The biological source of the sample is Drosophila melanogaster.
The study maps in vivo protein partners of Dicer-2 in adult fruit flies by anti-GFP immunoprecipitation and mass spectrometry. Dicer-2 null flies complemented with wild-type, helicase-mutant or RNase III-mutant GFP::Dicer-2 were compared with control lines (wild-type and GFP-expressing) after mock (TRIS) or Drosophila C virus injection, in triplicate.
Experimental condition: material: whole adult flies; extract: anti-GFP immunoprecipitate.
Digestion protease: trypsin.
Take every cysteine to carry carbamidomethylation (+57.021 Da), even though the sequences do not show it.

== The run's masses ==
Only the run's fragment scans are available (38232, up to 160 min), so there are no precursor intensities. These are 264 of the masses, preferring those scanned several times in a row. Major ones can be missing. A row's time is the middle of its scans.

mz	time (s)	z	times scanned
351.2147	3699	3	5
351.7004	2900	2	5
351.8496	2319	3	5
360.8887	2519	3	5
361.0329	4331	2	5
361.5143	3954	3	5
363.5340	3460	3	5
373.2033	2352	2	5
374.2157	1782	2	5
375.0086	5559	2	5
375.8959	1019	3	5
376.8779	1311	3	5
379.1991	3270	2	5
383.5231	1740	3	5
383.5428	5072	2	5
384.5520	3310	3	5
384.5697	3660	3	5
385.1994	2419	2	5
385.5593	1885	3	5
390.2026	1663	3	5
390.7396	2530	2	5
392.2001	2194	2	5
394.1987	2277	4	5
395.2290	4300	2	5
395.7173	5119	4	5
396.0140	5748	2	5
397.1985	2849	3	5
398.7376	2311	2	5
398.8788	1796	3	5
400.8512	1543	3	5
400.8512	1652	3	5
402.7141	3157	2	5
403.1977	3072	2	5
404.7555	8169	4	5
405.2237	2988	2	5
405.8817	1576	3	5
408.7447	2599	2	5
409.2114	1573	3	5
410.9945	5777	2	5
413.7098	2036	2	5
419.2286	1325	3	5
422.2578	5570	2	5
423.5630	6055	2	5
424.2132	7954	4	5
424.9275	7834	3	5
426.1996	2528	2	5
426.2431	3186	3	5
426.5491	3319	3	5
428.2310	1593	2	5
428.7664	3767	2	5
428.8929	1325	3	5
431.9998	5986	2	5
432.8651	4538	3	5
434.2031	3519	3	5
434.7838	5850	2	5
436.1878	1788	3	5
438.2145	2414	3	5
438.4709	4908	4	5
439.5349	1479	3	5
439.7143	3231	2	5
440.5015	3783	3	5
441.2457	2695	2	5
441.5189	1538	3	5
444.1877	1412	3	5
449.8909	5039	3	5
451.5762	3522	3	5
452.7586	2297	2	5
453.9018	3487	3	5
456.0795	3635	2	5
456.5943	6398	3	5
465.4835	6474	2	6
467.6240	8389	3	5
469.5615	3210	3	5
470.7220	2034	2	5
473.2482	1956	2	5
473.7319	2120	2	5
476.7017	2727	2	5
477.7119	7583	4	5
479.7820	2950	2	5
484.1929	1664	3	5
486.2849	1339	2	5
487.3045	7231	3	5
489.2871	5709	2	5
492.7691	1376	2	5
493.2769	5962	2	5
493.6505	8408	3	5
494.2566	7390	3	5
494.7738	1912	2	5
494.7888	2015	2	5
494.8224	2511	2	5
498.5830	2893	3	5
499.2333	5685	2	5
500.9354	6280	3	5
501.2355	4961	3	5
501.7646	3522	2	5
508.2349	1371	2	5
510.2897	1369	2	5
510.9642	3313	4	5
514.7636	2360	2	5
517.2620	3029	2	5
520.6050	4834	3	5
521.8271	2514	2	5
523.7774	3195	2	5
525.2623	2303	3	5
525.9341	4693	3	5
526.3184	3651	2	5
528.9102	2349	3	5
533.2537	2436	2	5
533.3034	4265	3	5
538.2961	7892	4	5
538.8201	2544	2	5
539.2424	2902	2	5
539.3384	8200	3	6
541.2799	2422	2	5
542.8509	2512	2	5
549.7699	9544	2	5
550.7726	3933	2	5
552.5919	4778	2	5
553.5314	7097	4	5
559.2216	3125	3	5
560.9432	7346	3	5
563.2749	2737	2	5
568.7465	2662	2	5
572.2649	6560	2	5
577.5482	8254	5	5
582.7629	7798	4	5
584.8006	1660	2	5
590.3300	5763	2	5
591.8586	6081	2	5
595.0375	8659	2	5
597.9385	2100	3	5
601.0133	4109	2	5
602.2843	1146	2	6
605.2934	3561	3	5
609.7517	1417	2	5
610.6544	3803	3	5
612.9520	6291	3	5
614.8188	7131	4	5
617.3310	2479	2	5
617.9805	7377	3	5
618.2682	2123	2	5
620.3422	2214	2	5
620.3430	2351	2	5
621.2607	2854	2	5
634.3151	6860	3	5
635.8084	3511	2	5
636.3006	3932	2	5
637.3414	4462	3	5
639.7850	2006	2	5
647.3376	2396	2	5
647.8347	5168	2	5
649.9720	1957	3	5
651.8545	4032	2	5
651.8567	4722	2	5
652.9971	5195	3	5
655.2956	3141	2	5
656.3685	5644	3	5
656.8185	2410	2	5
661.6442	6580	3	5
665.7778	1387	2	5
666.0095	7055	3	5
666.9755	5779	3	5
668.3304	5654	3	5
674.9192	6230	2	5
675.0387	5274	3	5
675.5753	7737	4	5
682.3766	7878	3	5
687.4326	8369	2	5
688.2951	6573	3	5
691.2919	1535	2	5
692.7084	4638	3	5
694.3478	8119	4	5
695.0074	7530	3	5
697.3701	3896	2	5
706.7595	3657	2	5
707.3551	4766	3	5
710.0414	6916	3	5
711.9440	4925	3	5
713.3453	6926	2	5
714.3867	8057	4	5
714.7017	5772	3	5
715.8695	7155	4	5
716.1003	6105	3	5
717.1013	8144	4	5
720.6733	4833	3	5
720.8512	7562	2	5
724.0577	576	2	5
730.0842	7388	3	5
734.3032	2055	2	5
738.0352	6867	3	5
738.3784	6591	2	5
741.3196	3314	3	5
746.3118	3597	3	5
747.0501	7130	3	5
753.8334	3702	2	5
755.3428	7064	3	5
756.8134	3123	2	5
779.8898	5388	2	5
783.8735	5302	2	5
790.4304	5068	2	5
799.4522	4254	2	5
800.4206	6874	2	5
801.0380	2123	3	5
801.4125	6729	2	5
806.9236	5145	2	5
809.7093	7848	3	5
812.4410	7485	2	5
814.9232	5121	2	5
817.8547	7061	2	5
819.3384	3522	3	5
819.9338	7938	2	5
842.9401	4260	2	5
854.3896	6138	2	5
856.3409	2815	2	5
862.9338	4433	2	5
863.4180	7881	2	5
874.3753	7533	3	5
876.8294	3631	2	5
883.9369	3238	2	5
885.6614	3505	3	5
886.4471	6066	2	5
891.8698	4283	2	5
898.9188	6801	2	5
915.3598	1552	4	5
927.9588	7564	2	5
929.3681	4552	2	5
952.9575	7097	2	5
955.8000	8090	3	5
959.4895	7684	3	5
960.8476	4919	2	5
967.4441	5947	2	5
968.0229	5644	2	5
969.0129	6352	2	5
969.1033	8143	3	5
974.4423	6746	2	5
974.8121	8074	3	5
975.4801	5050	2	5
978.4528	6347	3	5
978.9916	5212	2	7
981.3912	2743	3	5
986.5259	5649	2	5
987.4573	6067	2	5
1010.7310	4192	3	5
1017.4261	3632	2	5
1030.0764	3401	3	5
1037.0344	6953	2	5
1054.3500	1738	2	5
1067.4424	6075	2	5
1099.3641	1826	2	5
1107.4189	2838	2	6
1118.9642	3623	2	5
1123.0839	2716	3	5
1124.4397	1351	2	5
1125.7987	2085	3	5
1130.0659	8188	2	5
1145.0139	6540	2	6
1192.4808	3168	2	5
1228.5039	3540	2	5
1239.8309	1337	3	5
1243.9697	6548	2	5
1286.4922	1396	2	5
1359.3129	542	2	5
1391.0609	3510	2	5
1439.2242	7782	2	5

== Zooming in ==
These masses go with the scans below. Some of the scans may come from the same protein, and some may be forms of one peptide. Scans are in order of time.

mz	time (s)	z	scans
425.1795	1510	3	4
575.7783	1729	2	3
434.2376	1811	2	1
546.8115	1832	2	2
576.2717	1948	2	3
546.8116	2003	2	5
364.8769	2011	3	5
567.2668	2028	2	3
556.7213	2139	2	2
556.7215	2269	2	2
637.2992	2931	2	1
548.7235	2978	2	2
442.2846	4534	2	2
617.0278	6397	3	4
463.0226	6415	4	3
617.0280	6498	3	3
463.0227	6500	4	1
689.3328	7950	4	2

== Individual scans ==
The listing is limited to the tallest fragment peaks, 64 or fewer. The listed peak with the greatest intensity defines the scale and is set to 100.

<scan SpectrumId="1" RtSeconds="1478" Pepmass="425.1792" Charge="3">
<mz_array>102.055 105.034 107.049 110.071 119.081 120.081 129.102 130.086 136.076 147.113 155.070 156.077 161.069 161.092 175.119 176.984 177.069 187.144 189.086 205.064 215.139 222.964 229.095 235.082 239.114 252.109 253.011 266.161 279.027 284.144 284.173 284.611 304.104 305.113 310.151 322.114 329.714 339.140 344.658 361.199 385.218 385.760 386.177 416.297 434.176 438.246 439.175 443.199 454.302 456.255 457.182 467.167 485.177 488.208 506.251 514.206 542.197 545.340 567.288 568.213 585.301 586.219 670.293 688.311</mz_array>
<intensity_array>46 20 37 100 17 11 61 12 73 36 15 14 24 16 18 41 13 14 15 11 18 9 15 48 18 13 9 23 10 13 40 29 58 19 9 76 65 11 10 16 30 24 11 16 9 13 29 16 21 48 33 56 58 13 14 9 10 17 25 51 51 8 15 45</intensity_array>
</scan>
Candidate: no peptide assigned

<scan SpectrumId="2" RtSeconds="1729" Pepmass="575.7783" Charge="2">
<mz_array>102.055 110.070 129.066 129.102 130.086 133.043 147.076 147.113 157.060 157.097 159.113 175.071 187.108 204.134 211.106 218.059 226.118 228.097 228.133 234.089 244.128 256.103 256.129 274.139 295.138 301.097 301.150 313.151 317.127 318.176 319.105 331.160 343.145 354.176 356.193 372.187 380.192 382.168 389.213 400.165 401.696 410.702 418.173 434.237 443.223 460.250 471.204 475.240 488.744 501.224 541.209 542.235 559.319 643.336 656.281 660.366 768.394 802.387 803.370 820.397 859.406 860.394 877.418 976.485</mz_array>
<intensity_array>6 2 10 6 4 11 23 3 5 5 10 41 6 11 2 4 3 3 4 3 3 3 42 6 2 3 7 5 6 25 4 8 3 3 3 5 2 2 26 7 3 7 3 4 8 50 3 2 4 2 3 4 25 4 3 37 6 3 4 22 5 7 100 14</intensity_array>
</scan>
Candidate: SSVGCTVAANGK (secure)
Source protein: LD47970p (anon-WO0172774.58, Q9VTZ7)
Fragment ions:
129.102,y1-H2O+
130.086,y1-NH3+
133.043,imm(C(cam))
147.076,a2+
147.113,y1+
157.060,b2-H2O+
157.097,int. VG
175.071,b2+
187.108,y2-NH3+
204.134,y2+
218.059,int. GC
226.118,int. SVG-H2O
244.128,int. SVG
256.129,b3-H2O+
274.139,b3+
301.097,int. GCT-H2O
301.150,y3-NH3+
313.151,b4-H2O+
317.127,int. VGC
318.176,y3+
319.105,int. GCT
331.160,b4+
356.193,int. VAAN
372.187,y4-NH3+
389.213,y4+
401.696,y8-H2O++
410.702,y8++
418.173,int. VGCT
443.223,y5-NH3+
460.250,y5+
488.744,y10++
559.319,y6+
643.336,y7-NH3+
660.366,y7+
802.387,y8-H2O+
803.370,y8-NH3+
820.397,y8+
859.406,y9-H2O+
860.394,y9-NH3+
877.418,y9+
976.485,y10+

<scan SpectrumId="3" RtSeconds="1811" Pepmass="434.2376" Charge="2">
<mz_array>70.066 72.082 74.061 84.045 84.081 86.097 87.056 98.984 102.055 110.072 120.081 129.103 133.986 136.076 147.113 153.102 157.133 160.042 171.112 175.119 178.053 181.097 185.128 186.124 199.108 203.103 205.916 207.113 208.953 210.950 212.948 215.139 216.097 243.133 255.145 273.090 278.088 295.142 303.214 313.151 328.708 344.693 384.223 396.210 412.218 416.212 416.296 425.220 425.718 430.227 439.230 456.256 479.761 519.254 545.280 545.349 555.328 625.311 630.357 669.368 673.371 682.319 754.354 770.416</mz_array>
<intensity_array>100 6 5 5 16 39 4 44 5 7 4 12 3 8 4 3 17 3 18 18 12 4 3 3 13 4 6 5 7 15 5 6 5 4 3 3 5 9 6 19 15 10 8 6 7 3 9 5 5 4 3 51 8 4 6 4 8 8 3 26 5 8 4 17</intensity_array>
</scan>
Candidate: PTNVPSPR (secure)
Source protein: LD47970p (anon-WO0172774.58, Q9VTZ7)
Fragment ions:
70.066,imm(P)
72.082,imm(V)
74.061,imm(T)
87.056,imm(N)
171.112,a2+
175.119,y1+
181.097,b2-H2O+
199.108,b2+
216.097,int. TN
255.145,y2-NH3+
295.142,b3-H2O+
313.151,b3+
384.223,a4+
412.218,b4+
439.230,y4-NH3+
456.256,y4+
555.328,y5+
669.368,y6+
770.416,y7+

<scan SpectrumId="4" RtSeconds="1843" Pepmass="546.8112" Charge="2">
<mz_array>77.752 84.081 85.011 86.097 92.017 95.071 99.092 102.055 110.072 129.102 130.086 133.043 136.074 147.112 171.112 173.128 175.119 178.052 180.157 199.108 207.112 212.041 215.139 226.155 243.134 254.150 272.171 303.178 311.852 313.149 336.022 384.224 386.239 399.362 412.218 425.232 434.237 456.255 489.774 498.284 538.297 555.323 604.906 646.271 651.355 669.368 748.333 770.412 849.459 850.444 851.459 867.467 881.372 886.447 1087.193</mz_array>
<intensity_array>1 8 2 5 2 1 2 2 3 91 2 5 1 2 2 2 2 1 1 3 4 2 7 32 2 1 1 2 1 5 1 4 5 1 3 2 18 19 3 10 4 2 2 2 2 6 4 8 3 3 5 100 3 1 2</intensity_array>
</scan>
Against scan 3, this peptide measures about 225.15 Da heavier. The peaks in common include scan 3's y1+, y4+, y5+, y6+ and y7+. Shifted by that mass: that scan's b3+ to 538.297 (b5+ here).
Candidate: PKPTNVPSPR (secure)
Source protein: LD47970p (anon-WO0172774.58, Q9VTZ7)
Fragment ions:
84.081,imm(K-NH3)
171.112,int. PT-CO
175.119,y1+
199.108,int. PT
226.155,b2+
272.171,y2+
313.149,int. PTN
412.218,int. PTNV
425.232,y8-H2O++
434.237,y8++
456.255,y4+
489.774,y9-NH3++
498.284,y9++
538.297,b5+
555.323,y5+
651.355,y6-H2O+
669.368,y6+
770.412,y7+
849.459,y8-H2O+
850.444,y8-NH3+
867.467,y8+

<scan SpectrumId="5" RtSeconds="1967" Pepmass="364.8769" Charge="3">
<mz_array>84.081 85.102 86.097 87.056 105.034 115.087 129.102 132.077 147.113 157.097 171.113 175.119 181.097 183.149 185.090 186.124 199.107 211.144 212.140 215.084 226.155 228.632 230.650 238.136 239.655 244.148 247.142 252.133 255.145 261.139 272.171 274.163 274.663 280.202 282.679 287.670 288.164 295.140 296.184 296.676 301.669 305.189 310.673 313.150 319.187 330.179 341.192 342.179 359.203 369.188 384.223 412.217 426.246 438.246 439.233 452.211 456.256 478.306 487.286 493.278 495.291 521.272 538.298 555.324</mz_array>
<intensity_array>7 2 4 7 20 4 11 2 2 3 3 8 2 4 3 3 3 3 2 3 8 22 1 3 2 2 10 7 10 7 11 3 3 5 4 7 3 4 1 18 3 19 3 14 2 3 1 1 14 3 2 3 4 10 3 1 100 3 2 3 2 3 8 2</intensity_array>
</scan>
The same neutral mass as scan 4, in a different charge state, but 2 min later. Recurring here: scan 4's b2+, b5+, y1+, y2+, y4+ and y5+.
Candidate: PKPTNVPSPR (secure)
Source protein: LD47970p (anon-WO0172774.58, Q9VTZ7)
Fragment ions:
84.081,imm(K-NH3)
87.056,imm(N)
157.097,int. PS-CO
171.113,int. PT-CO
175.119,y1+
181.097,int. PT-H2O
185.090,int. PS
199.107,int. PT
226.155,b2+
228.632,y4++
255.145,y2-NH3+
261.139,b5-NH3++
272.171,y2+
295.140,int. PTN-H2O
310.673,b6-NH3++
313.150,int. PTN
319.187,b6++
341.192,y3-H2O+
342.179,y3-NH3+
359.203,y3+
412.217,int. PTNV
438.246,y4-H2O+
439.233,y4-NH3+
456.256,y4+
521.272,b5-NH3+
538.298,b5+
555.324,y5+

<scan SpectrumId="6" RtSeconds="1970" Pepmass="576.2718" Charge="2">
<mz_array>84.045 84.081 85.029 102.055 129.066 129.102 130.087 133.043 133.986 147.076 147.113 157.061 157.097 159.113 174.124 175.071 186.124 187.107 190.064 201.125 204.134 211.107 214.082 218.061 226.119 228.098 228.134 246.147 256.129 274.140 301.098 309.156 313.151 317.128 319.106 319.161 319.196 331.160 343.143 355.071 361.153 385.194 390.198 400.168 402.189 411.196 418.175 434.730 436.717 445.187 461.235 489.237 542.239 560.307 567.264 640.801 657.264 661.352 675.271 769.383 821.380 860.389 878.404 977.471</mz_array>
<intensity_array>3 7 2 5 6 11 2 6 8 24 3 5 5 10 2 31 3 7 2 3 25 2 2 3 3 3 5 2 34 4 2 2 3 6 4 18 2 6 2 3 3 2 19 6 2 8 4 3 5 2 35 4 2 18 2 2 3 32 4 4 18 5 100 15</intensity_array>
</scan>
Compared with scan 2, this peptide measures about 0.99 Da heavier. Recurring here: scan 2's b2+, b3+, b4+, y1+ and y2+. Shifted by that mass: that scan's y3+ to 319.161, y4+ to 390.198, y5+ to 461.235, y6+ to 560.307, y7+ to 661.352.
Candidate: SSVGCTVAAN(deam)GK (secure)
Source protein: LD47970p (anon-WO0172774.58, Q9VTZ7)
Fragment ions:
84.081,imm(K-NH3)
129.102,y1-H2O+
130.087,y1-NH3+
133.043,imm(C(cam))
147.076,a2+
147.113,y1+
157.061,b2-H2O+
157.097,int. VG
175.071,b2+
186.124,y2-H2O+
187.107,y2-NH3+
190.064,int. GC-CO
201.125,int. TV
204.134,y2+
218.061,int. GC
246.147,a3+
256.129,b3-H2O+
274.140,b3+
301.098,int. GCT-H2O
313.151,b4-H2O+
317.128,int. VGC
319.106,int. GCT
319.161,y3+
331.160,b4+
343.143,int. CTV-H2O
361.153,int. CTV
390.198,y4+
402.189,y8-H2O++
411.196,y8++
418.175,int. VGCT
461.235,y5+
489.237,y10++
560.307,y6+
567.264,p-H2O++
661.352,y7+
821.380,y8+
860.389,y9-H2O+
878.404,y9+
977.471,y10+

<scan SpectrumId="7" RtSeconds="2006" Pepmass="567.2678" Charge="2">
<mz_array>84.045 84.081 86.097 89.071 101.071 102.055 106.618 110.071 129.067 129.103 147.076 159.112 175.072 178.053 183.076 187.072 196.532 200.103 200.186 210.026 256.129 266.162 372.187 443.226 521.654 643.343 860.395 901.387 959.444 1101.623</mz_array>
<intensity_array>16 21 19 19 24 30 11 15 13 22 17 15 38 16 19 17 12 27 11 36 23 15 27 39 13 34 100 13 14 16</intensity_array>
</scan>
Candidate: SSVGCTVAAN(-nh3)GK (uncertain)
Source protein: LD47970p (anon-WO0172774.58, Q9VTZ7), if the peptide is right
Fragment ions:
84.081,imm(K-NH3)
129.103,y1-H2O+
147.076,a2+
175.072,b2+
256.129,b3-H2O+
372.187,y4+
443.226,y5+
643.343,y7+
860.395,y9+

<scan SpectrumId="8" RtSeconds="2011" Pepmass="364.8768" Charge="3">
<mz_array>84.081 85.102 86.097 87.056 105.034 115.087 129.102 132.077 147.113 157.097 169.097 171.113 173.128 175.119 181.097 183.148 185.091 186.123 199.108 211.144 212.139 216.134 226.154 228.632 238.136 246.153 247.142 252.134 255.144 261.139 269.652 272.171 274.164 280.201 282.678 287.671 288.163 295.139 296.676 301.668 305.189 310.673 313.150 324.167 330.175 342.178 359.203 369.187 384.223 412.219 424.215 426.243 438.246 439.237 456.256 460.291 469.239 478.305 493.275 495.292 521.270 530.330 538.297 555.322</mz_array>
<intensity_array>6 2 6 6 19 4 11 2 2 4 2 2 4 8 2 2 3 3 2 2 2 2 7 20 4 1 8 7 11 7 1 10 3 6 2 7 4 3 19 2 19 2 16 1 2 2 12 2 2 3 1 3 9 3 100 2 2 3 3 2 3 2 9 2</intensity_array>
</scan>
Same precursor as scan 5. Shared peaks include scan 5's b2+, b5+, y1+, y2+, y3+, y4+, y4++ and y5+.
Candidate: PKPTNVPSPR (secure)
Source protein: LD47970p (anon-WO0172774.58, Q9VTZ7)
Fragment ions:
84.081,imm(K-NH3)
87.056,imm(N)
157.097,int. PS-CO
171.113,int. PT-CO
175.119,y1+
181.097,int. PT-H2O
185.091,int. PS
199.108,int. PT
226.154,b2+
228.632,y4++
255.144,y2-NH3+
261.139,b5-NH3++
269.652,b5++
272.171,y2+
295.139,int. PTN-H2O
310.673,b6-NH3++
313.150,int. PTN
342.178,y3-NH3+
359.203,y3+
412.219,int. PTNV
438.246,y4-H2O+
456.256,y4+
521.270,b5-NH3+
538.297,b5+
555.322,y5+

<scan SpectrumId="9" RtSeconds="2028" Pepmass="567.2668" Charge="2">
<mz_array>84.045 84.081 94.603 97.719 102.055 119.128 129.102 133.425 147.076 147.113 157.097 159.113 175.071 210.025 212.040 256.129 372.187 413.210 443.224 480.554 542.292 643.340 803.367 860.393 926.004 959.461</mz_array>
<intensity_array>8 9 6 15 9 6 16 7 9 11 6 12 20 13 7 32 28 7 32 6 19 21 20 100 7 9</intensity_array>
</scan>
Against scan 2, this peptide measures about 17.02 Da lighter. The peaks in common include that scan's b2+ and y1+. Shifted by that mass: scan 2's y4+ to 372.187, y5+ to 443.224, y6+ to 542.292, y7+ to 643.340, y8+ to 803.367.
Candidate: SSVGCTVAAN(-nh3)GK (favoured)
Source protein: LD47970p (anon-WO0172774.58, Q9VTZ7), if the peptide is right
Fragment ions:
84.081,imm(K-NH3)
129.102,y1-H2O+
147.076,a2+
147.113,y1+
157.097,int. VG
175.071,b2+
256.129,b3-H2O+
372.187,y4+
443.224,y5+
542.292,y6+
643.340,y7+
803.367,y8+
860.393,y9+
959.461,y10+

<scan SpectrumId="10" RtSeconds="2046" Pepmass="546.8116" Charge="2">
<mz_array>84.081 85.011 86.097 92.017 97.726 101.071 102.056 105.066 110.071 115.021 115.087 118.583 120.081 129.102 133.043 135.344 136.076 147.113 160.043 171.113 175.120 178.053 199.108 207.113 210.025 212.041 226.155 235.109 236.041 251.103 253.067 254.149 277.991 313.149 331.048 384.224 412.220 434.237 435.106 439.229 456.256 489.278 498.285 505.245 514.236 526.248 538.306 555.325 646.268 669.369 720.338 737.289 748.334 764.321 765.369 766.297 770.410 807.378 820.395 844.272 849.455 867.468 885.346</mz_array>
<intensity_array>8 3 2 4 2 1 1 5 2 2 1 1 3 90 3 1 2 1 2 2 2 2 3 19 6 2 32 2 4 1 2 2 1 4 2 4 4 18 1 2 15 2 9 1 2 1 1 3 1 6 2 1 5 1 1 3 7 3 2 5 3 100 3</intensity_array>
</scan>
The same neutral mass as scan 8, in a different charge state. Shared peaks include scan 8's b2+, y1+, y4+ and y5+.
Candidate: PKPTNVPSPR (secure)
Source protein: LD47970p (anon-WO0172774.58, Q9VTZ7)
Fragment ions:
84.081,imm(K-NH3)
171.113,int. PT-CO
175.120,y1+
199.108,int. PT
226.155,b2+
313.149,int. PTN
412.220,int. PTNV
434.237,y8++
439.229,y4-NH3+
456.256,y4+
489.278,y9-H2O++
498.285,y9++
555.325,y5+
669.369,y6+
770.410,y7+
849.455,y8-H2O+
867.468,y8+

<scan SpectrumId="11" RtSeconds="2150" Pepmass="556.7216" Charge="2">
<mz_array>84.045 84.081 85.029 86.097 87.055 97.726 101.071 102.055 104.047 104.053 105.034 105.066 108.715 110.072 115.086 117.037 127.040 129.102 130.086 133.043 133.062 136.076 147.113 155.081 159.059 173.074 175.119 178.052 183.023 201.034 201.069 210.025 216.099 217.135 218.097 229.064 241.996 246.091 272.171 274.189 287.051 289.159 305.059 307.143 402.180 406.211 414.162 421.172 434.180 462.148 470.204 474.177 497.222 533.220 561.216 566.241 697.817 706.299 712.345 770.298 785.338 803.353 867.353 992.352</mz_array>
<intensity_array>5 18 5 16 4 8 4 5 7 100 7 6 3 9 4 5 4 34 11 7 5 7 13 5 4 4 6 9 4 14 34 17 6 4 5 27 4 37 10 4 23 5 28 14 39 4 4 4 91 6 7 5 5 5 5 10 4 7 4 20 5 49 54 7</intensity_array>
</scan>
Candidate: MNPGM(ox)CVCK (secure)
Source protein: LD47970p (anon-WO0172774.58, Q9VTZ7)
Fragment ions:
84.081,imm(K-NH3)
87.055,imm(N)
104.053,imm(M)
129.102,y1-H2O+
130.086,y1-NH3+
133.043,imm(C(cam))
147.113,y1+
155.081,int. PG
218.097,a2+
229.064,b2-NH3+
246.091,b2+
307.143,y2+
402.180,y7-CH4SO++
406.211,y3+
434.180,y7++
462.148,int. PGM(ox)C
561.216,int. PGM(ox)CV
566.241,y4+
706.299,y6-CH4SO+
770.298,y6+
803.353,y7-CH4SO+
867.353,y7+

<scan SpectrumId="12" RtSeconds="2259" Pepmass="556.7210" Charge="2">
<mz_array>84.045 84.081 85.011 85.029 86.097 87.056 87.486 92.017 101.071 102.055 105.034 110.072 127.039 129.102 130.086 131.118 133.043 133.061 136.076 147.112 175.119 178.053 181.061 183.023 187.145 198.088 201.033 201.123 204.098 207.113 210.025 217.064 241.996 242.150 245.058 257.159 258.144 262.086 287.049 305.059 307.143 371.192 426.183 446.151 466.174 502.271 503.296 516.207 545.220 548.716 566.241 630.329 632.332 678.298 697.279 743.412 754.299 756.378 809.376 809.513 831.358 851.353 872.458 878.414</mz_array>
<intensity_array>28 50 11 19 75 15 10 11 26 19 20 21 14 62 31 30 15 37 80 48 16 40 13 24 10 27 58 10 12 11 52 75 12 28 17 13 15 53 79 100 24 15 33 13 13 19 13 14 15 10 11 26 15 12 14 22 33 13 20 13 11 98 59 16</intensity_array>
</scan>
Same precursor as scan 11, but 2 min later. A modification may sit on another residue here, which would move the fragments between the two sites. The peaks in common include scan 11's y1+, y2+ and y4+.
Candidate: M(ox)NPGMCVCK (secure)
Source protein: LD47970p (anon-WO0172774.58, Q9VTZ7)
Fragment ions:
84.081,imm(K-NH3)
87.056,imm(N)
129.102,y1-H2O+
130.086,y1-NH3+
133.043,imm(C(cam))
147.112,y1+
198.088,b2-CH4SO+
245.058,b2-NH3+
262.086,b2+
307.143,y2+
426.183,y7++
566.241,y4+
697.279,y5+
754.299,y6+
851.353,y7+
Likely interfering peptide: LQEIQAQQR (2+, m/z 557.30): y1+ 175.119, b2+ 242.150, b3+ 371.192, y4+ 502.271, y5+ 630.329, y6+ 743.412, y7+ 872.458

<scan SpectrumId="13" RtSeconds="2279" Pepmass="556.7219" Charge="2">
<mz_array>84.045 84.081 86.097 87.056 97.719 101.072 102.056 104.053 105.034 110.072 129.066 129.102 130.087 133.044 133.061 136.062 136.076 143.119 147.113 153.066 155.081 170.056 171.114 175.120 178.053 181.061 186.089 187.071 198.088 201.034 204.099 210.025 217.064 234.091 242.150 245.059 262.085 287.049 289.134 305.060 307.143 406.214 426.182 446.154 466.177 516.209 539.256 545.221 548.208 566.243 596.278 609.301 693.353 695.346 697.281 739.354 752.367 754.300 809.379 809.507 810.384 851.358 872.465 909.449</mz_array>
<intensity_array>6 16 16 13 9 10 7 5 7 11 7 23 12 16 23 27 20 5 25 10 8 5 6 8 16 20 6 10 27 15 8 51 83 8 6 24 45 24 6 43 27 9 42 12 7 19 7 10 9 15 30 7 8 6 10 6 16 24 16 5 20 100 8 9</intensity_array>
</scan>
Same precursor as scan 11, but 2 min later. A modification may sit on another residue here, which would move the fragments between the two sites. Recurring here: that scan's y1+, y2+, y3+ and y4+.
Candidate: M(ox)NPGMCVCK (secure)
Source protein: LD47970p (anon-WO0172774.58, Q9VTZ7)
Fragment ions:
84.081,imm(K-NH3)
87.056,imm(N)
104.053,imm(M)
129.102,y1-H2O+
130.087,y1-NH3+
133.044,imm(C(cam))
147.113,y1+
198.088,b2-CH4SO+
234.091,a2+
245.059,b2-NH3+
262.085,b2+
289.134,y2-H2O+
307.143,y2+
406.214,y3+
426.182,y7++
446.154,int. PGMC
545.221,int. PGMCV
548.208,p-NH3++
566.243,y4+
697.281,y5+
754.300,y6+
851.358,y7+

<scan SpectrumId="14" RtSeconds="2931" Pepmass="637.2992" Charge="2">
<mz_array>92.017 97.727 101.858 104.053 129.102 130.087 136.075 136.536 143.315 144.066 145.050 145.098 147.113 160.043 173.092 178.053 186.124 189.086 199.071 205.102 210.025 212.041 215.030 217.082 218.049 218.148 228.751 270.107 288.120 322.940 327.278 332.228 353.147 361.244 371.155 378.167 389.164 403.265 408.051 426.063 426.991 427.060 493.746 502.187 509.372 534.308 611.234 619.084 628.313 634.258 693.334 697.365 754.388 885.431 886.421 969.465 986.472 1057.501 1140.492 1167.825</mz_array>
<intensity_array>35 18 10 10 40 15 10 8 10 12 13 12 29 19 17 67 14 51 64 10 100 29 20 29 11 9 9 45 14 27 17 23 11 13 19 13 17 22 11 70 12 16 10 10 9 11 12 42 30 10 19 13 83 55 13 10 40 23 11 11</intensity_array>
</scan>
Candidate: DTATMGYMAGKK (secure)
Source protein: Heat shock protein 83 (Hsp83, P02828)
Fragment ions:
104.053,imm(M)
129.102,y1-H2O+
130.087,y1-NH3+
136.075,imm(Y)
145.098,int. TA-CO
147.113,y1+
173.092,int. TA
186.124,int. GK
189.086,a2+
199.071,b2-H2O+
217.082,b2+
270.107,b3-H2O+
288.120,b3+
332.228,y3+
371.155,b4-H2O+
389.164,b4+
403.265,y4+
493.746,y9++
502.187,b5-H2O+
534.308,y5+
697.365,y6+
754.388,y7+
885.431,y8+
969.465,y9-NH3+
986.472,y9+
1057.501,y10+

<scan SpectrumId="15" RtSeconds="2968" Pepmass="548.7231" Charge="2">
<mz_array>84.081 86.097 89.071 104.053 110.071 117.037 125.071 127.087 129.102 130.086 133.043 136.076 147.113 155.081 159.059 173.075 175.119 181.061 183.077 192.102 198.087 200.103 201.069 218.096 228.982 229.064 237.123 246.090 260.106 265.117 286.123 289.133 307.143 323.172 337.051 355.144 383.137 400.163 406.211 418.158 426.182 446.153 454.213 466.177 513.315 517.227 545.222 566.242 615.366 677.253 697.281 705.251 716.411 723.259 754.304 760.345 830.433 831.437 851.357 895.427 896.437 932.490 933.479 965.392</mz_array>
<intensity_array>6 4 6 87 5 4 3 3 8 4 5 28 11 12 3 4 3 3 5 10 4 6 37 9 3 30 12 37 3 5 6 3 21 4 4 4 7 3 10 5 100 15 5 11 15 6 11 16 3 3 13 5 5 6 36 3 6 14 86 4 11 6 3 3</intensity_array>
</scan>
Compared with scan 12, this peptide measures about 16.00 Da lighter. Shared peaks include that scan's y1+, y2+, y4+, y5+, y6+, y7+ and y7++. Shifted by that mass: that scan's b2+ to 246.090.
Candidate: MNPGMCVCK (secure)
Source protein: LD47970p (anon-WO0172774.58, Q9VTZ7)
Fragment ions:
84.081,imm(K-NH3)
104.053,imm(M)
127.087,int. PG-CO
129.102,y1-H2O+
130.086,y1-NH3+
133.043,imm(C(cam))
147.113,y1+
155.081,int. PG
218.096,a2+
229.064,b2-NH3+
246.090,b2+
260.106,int. CV
286.123,int. PGM
289.133,y2-H2O+
307.143,y2+
383.137,b4-NH3+
400.163,b4+
406.211,y3+
426.182,y7++
446.153,int. PGMC
545.222,int. PGMCV
566.242,y4+
697.281,y5+
705.251,int. PGMCVC
754.304,y6+
851.357,y7+
965.392,y8+

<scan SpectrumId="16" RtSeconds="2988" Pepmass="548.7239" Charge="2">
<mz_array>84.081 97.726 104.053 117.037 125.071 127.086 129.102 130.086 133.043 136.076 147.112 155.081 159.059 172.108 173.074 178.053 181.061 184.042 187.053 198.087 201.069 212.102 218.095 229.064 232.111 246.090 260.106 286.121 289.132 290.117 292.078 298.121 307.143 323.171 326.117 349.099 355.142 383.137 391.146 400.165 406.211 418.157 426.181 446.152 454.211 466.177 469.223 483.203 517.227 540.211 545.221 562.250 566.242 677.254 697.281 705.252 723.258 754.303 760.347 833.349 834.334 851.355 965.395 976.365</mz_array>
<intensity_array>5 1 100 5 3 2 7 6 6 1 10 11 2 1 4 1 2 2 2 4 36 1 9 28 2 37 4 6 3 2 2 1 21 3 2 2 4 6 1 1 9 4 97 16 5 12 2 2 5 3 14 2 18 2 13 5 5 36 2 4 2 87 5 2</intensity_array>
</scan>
Same precursor as scan 15 and at about the same time. Shared peaks include that scan's y2+, y3+, y4+, y5+, y6+, y7+, y7++ and y8+.
Candidate: MNPGMCVCK (secure)
Source protein: LD47970p (anon-WO0172774.58, Q9VTZ7)
Fragment ions:
84.081,imm(K-NH3)
104.053,imm(M)
127.086,int. PG-CO
129.102,y1-H2O+
130.086,y1-NH3+
133.043,imm(C(cam))
147.112,y1+
155.081,int. PG
212.102,int. NP
218.095,a2+
229.064,b2-NH3+
232.111,int. CV-CO
246.090,b2+
260.106,int. CV
286.121,int. PGM
289.132,y2-H2O+
290.117,y2-NH3+
292.078,int. MC
307.143,y2+
326.117,b3-NH3+
349.099,int. GMC
383.137,b4-NH3+
391.146,int. MCV
400.165,b4+
406.211,y3+
426.181,y7++
446.152,int. PGMC
483.203,y8++
540.211,p-NH3++
545.221,int. PGMCV
566.242,y4+
697.281,y5+
705.252,int. PGMCVC
754.303,y6+
834.334,y7-NH3+
851.355,y7+
965.395,y8+

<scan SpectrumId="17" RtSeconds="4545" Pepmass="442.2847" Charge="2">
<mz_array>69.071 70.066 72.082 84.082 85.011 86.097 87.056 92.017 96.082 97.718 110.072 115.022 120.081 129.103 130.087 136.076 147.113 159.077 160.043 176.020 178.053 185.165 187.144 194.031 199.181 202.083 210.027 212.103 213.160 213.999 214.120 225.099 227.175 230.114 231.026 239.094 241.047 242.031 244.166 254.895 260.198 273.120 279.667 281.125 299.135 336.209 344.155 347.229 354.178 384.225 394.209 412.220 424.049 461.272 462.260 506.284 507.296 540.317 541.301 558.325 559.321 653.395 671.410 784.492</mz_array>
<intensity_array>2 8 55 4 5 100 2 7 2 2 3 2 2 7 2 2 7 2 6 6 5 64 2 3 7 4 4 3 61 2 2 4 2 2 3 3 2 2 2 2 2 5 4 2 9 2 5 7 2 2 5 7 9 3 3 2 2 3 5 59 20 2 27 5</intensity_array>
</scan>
Candidate: VLIPNSLK (secure)
Source protein: LD47970p (anon-WO0172774.58, Q9VTZ7)
Fragment ions:
70.066,imm(P)
72.082,imm(V)
84.082,imm(K-NH3)
86.097,imm(L/I)
87.056,imm(N)
129.103,y1-H2O+
130.087,y1-NH3+
147.113,y1+
185.165,a2+
199.181,int. LI-CO
202.083,int. NS
212.103,int. PN
213.160,b2+
227.175,int. LI
260.198,y2+
279.667,y5++
281.125,int. PNS-H2O
299.135,int. PNS
336.209,y6++
347.229,y3+
412.220,int. IPNS
461.272,y4+
540.317,y5-H2O+
541.301,y5-NH3+
558.325,y5+
653.395,y6-H2O+
671.410,y6+
784.492,y7+

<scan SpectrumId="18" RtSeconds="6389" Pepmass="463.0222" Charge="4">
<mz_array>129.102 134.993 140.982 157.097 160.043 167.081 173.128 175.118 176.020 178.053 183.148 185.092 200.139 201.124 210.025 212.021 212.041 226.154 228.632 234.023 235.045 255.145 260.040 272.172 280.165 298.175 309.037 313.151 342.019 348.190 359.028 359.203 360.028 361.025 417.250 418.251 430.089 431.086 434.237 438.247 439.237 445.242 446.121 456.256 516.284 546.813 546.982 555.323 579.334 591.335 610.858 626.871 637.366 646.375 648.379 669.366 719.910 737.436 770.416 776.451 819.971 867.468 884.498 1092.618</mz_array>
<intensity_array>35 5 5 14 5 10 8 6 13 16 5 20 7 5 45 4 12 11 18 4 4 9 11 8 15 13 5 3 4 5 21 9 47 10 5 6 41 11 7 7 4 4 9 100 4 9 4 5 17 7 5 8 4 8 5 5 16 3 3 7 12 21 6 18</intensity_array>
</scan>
Relative to scan 5, this peptide measures about 756.45 Da heavier. The peaks in common include scan 5's y1+, y2+, y3+, y4+, y4++ and y5+.
Candidate: IPSLFAKPKPTNVPSPR (secure)
Source protein: LD47970p (anon-WO0172774.58, Q9VTZ7)
Fragment ions:
157.097,int. PS-CO
167.081,int. PS-H2O
173.128,int. SL-CO
175.118,y1+
183.148,a2+
185.092,int. PS
200.139,int. AK
201.124,int. SL
226.154,int. KP
228.632,y4++
255.145,y2-NH3+
272.172,y2+
280.165,b3-H2O+
298.175,b3+
313.151,int. PTN
348.190,int. SLF
359.203,y3+
434.237,y8++
438.247,y4-H2O+
445.242,int. PSLF
456.256,y4+
516.284,int. PSLFA
546.813,y10++
546.982,y15+++
555.323,y5+
579.334,y16+++
610.858,y11++
637.366,y12-H2O++
646.375,y12++
669.366,y6+
719.910,y13++
770.416,y7+
776.451,y14++
819.971,y15++
867.468,y8+
1092.618,y10+

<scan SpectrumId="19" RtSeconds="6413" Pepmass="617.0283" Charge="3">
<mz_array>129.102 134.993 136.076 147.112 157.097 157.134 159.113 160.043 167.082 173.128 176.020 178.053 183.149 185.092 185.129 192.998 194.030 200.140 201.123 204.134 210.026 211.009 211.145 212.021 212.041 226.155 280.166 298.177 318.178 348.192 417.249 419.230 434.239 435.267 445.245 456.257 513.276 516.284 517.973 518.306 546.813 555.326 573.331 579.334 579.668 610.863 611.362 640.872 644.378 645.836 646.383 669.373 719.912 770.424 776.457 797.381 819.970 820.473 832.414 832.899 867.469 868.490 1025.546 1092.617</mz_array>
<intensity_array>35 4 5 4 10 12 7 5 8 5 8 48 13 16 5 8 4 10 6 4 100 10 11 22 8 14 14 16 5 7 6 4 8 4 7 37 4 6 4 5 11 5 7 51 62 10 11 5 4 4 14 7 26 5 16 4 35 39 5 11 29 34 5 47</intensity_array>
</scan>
The same neutral mass as scan 18, in a different charge state and at about the same time. Shared peaks include that scan's y10+, y10++, y11++, y12++, y13++, y14++, y15++ and y16+++.
Candidate: IPSLFAKPKPTNVPSPR (secure)
Source protein: LD47970p (anon-WO0172774.58, Q9VTZ7)
Fragment ions:
183.149,a2+
211.145,b2+
280.166,b3-H2O+
298.177,b3+
348.192,int. SLF
419.230,int. SLFA
434.239,y8++
445.245,int. PSLF
456.257,y4+
516.284,int. PSLFA
517.973,y14+++
518.306,y14+++ isotope
546.813,y10++
555.326,y5+
579.334,y16+++
579.668,y16+++ isotope
610.863,y11++
611.362,y11++ isotope
644.378,int. PSLFAK
646.383,y12++
669.373,y6+
719.912,y13++
770.424,y7+
776.457,y14++
819.970,y15++
820.473,y15++ isotope
867.469,y8+
868.490,y16++
1092.617,y10+

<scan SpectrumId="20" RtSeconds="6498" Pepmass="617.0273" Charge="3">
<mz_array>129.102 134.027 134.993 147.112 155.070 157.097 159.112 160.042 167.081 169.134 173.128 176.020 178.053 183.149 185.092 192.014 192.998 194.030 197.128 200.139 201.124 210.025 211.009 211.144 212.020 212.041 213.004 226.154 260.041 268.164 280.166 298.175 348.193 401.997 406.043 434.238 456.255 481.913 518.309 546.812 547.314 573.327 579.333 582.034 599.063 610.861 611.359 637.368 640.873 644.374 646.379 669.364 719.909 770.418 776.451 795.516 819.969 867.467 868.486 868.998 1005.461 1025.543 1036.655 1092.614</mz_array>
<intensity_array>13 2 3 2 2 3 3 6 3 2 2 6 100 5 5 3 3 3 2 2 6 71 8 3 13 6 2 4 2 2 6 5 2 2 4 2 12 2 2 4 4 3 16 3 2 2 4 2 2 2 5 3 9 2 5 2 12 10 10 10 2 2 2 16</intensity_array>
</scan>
Same neutral mass as scan 18, at another charge, but 2 min later. Shared peaks include that scan's y10+, y10++, y11++, y12++, y13++, y14++, y15++ and y16+++.
Candidate: IPSLFAKPKPTNVPSPR (secure)
Source protein: LD47970p (anon-WO0172774.58, Q9VTZ7)
Fragment ions:
183.149,a2+
211.144,b2+
280.166,b3-H2O+
298.175,b3+
348.193,int. SLF
434.238,y8++
456.255,y4+
546.812,y10++
547.314,y10++ isotope
579.333,y16+++
610.861,y11++
611.359,p-NH3+++
637.368,y12-H2O++
644.374,int. PSLFAK
646.379,y12++
669.364,y6+
719.909,y13++
770.418,y7+
776.451,y14++
819.969,y15++
867.467,y8+
868.486,y16++
1092.614,y10+

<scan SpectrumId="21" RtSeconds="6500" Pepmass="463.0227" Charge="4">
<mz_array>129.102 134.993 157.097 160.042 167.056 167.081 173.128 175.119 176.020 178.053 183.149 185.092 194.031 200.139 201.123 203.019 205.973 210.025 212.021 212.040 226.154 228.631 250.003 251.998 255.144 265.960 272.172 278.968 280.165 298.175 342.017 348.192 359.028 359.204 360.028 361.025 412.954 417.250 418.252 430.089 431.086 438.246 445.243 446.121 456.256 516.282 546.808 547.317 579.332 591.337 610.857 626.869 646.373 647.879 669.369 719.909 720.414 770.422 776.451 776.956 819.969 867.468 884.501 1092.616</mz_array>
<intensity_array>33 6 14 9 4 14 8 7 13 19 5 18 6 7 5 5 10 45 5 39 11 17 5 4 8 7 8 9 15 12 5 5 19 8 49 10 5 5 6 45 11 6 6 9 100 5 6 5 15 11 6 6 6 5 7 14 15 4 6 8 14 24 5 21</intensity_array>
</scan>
The same neutral mass as scan 19, at another charge. Recurring here: that scan's y10+, y10++, y11++, y12++, y13++, y14++, y15++ and y16+++.
Candidate: IPSLFAKPKPTNVPSPR (secure)
Source protein: LD47970p (anon-WO0172774.58, Q9VTZ7)
Fragment ions:
175.119,y1+
183.149,a2+
228.631,y4++
255.144,y2-NH3+
272.172,y2+
280.165,b3-H2O+
298.175,b3+
348.192,int. SLF
359.204,y3+
438.246,y4-H2O+
445.243,int. PSLF
456.256,y4+
516.282,int. PSLFA
546.808,y10++
579.332,y16+++
610.857,y11++
646.373,y12++
647.879,b12++
669.369,y6+
719.909,y13++
720.414,y13++ isotope
770.422,y7+
776.451,y14++
776.956,y14++ isotope
819.969,y15++
867.468,y8+
1092.616,y10+

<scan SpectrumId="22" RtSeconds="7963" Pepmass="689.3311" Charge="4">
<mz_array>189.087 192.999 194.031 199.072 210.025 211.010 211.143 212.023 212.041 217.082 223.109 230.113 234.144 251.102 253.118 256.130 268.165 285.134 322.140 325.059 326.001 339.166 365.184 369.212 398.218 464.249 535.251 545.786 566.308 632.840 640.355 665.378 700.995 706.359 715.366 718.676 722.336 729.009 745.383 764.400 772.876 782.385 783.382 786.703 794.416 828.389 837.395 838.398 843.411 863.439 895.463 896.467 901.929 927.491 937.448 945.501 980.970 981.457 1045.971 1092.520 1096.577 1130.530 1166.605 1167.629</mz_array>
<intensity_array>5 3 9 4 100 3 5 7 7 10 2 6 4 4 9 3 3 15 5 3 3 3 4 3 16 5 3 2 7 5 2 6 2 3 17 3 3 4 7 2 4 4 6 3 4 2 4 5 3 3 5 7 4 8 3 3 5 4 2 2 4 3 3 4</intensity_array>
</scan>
Candidate: FHIPAVESAEEDPVDKFHQNVMSK (probable)
Source protein: FACT complex subunit Ssrp1 (Ssrp, Q05344)
Fragment ions:
234.144,y2+
268.165,int. PAV
285.134,b2+
365.184,y3+
398.218,b3+
464.249,y4+
566.308,b5+
665.378,b6+
706.359,y6+
715.366,y12++
772.876,y13++
794.416,b7+
828.389,y14-H2O++
837.395,y14++
843.411,y7+
863.439,b8-H2O+
901.929,y15++
937.448,y16++
1130.530,y20++

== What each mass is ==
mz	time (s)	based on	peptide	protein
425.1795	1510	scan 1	unknown	-
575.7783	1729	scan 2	SSVGCTVAANGK	LD47970p (Q9VTZ7)
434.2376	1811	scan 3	PTNVPSPR	LD47970p (Q9VTZ7)
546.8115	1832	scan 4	PKPTNVPSPR	LD47970p (Q9VTZ7)
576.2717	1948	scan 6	SSVGCTVAAN(deam)GK	LD47970p (Q9VTZ7)
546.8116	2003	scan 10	PKPTNVPSPR	LD47970p (Q9VTZ7)
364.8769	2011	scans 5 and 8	PKPTNVPSPR	LD47970p (Q9VTZ7)
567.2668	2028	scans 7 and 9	SSVGCTVAAN(-nh3)GK (uncertain)	LD47970p (Q9VTZ7), if the peptide is right
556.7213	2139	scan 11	MNPGM(ox)CVCK	LD47970p (Q9VTZ7)
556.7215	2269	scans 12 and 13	M(ox)NPGMCVCK	LD47970p (Q9VTZ7)
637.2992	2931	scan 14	DTATMGYMAGKK	Hsp83
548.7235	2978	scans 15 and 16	MNPGMCVCK	LD47970p (Q9VTZ7)
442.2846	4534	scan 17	VLIPNSLK	LD47970p (Q9VTZ7)
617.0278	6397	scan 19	IPSLFAKPKPTNVPSPR	LD47970p (Q9VTZ7)
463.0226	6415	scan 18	IPSLFAKPKPTNVPSPR	LD47970p (Q9VTZ7)
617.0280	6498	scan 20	IPSLFAKPKPTNVPSPR	LD47970p (Q9VTZ7)
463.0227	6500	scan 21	IPSLFAKPKPTNVPSPR	LD47970p (Q9VTZ7)
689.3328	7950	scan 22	FHIPAVESAEEDPVDKFHQNVMSK	Ssrp

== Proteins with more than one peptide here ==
- Scans 2, 3, 4, 5, 6, 8, 10, 11, 12, 13, 15, 16, 17, 18, 19, 20 and 21: 6 peptides of LD47970p (anon-WO0172774.58, Q9VTZ7). These scans cover residues 306-317, 410-435 and 469-476 of its 509 residues. Scans 7 and 9 may belong here too.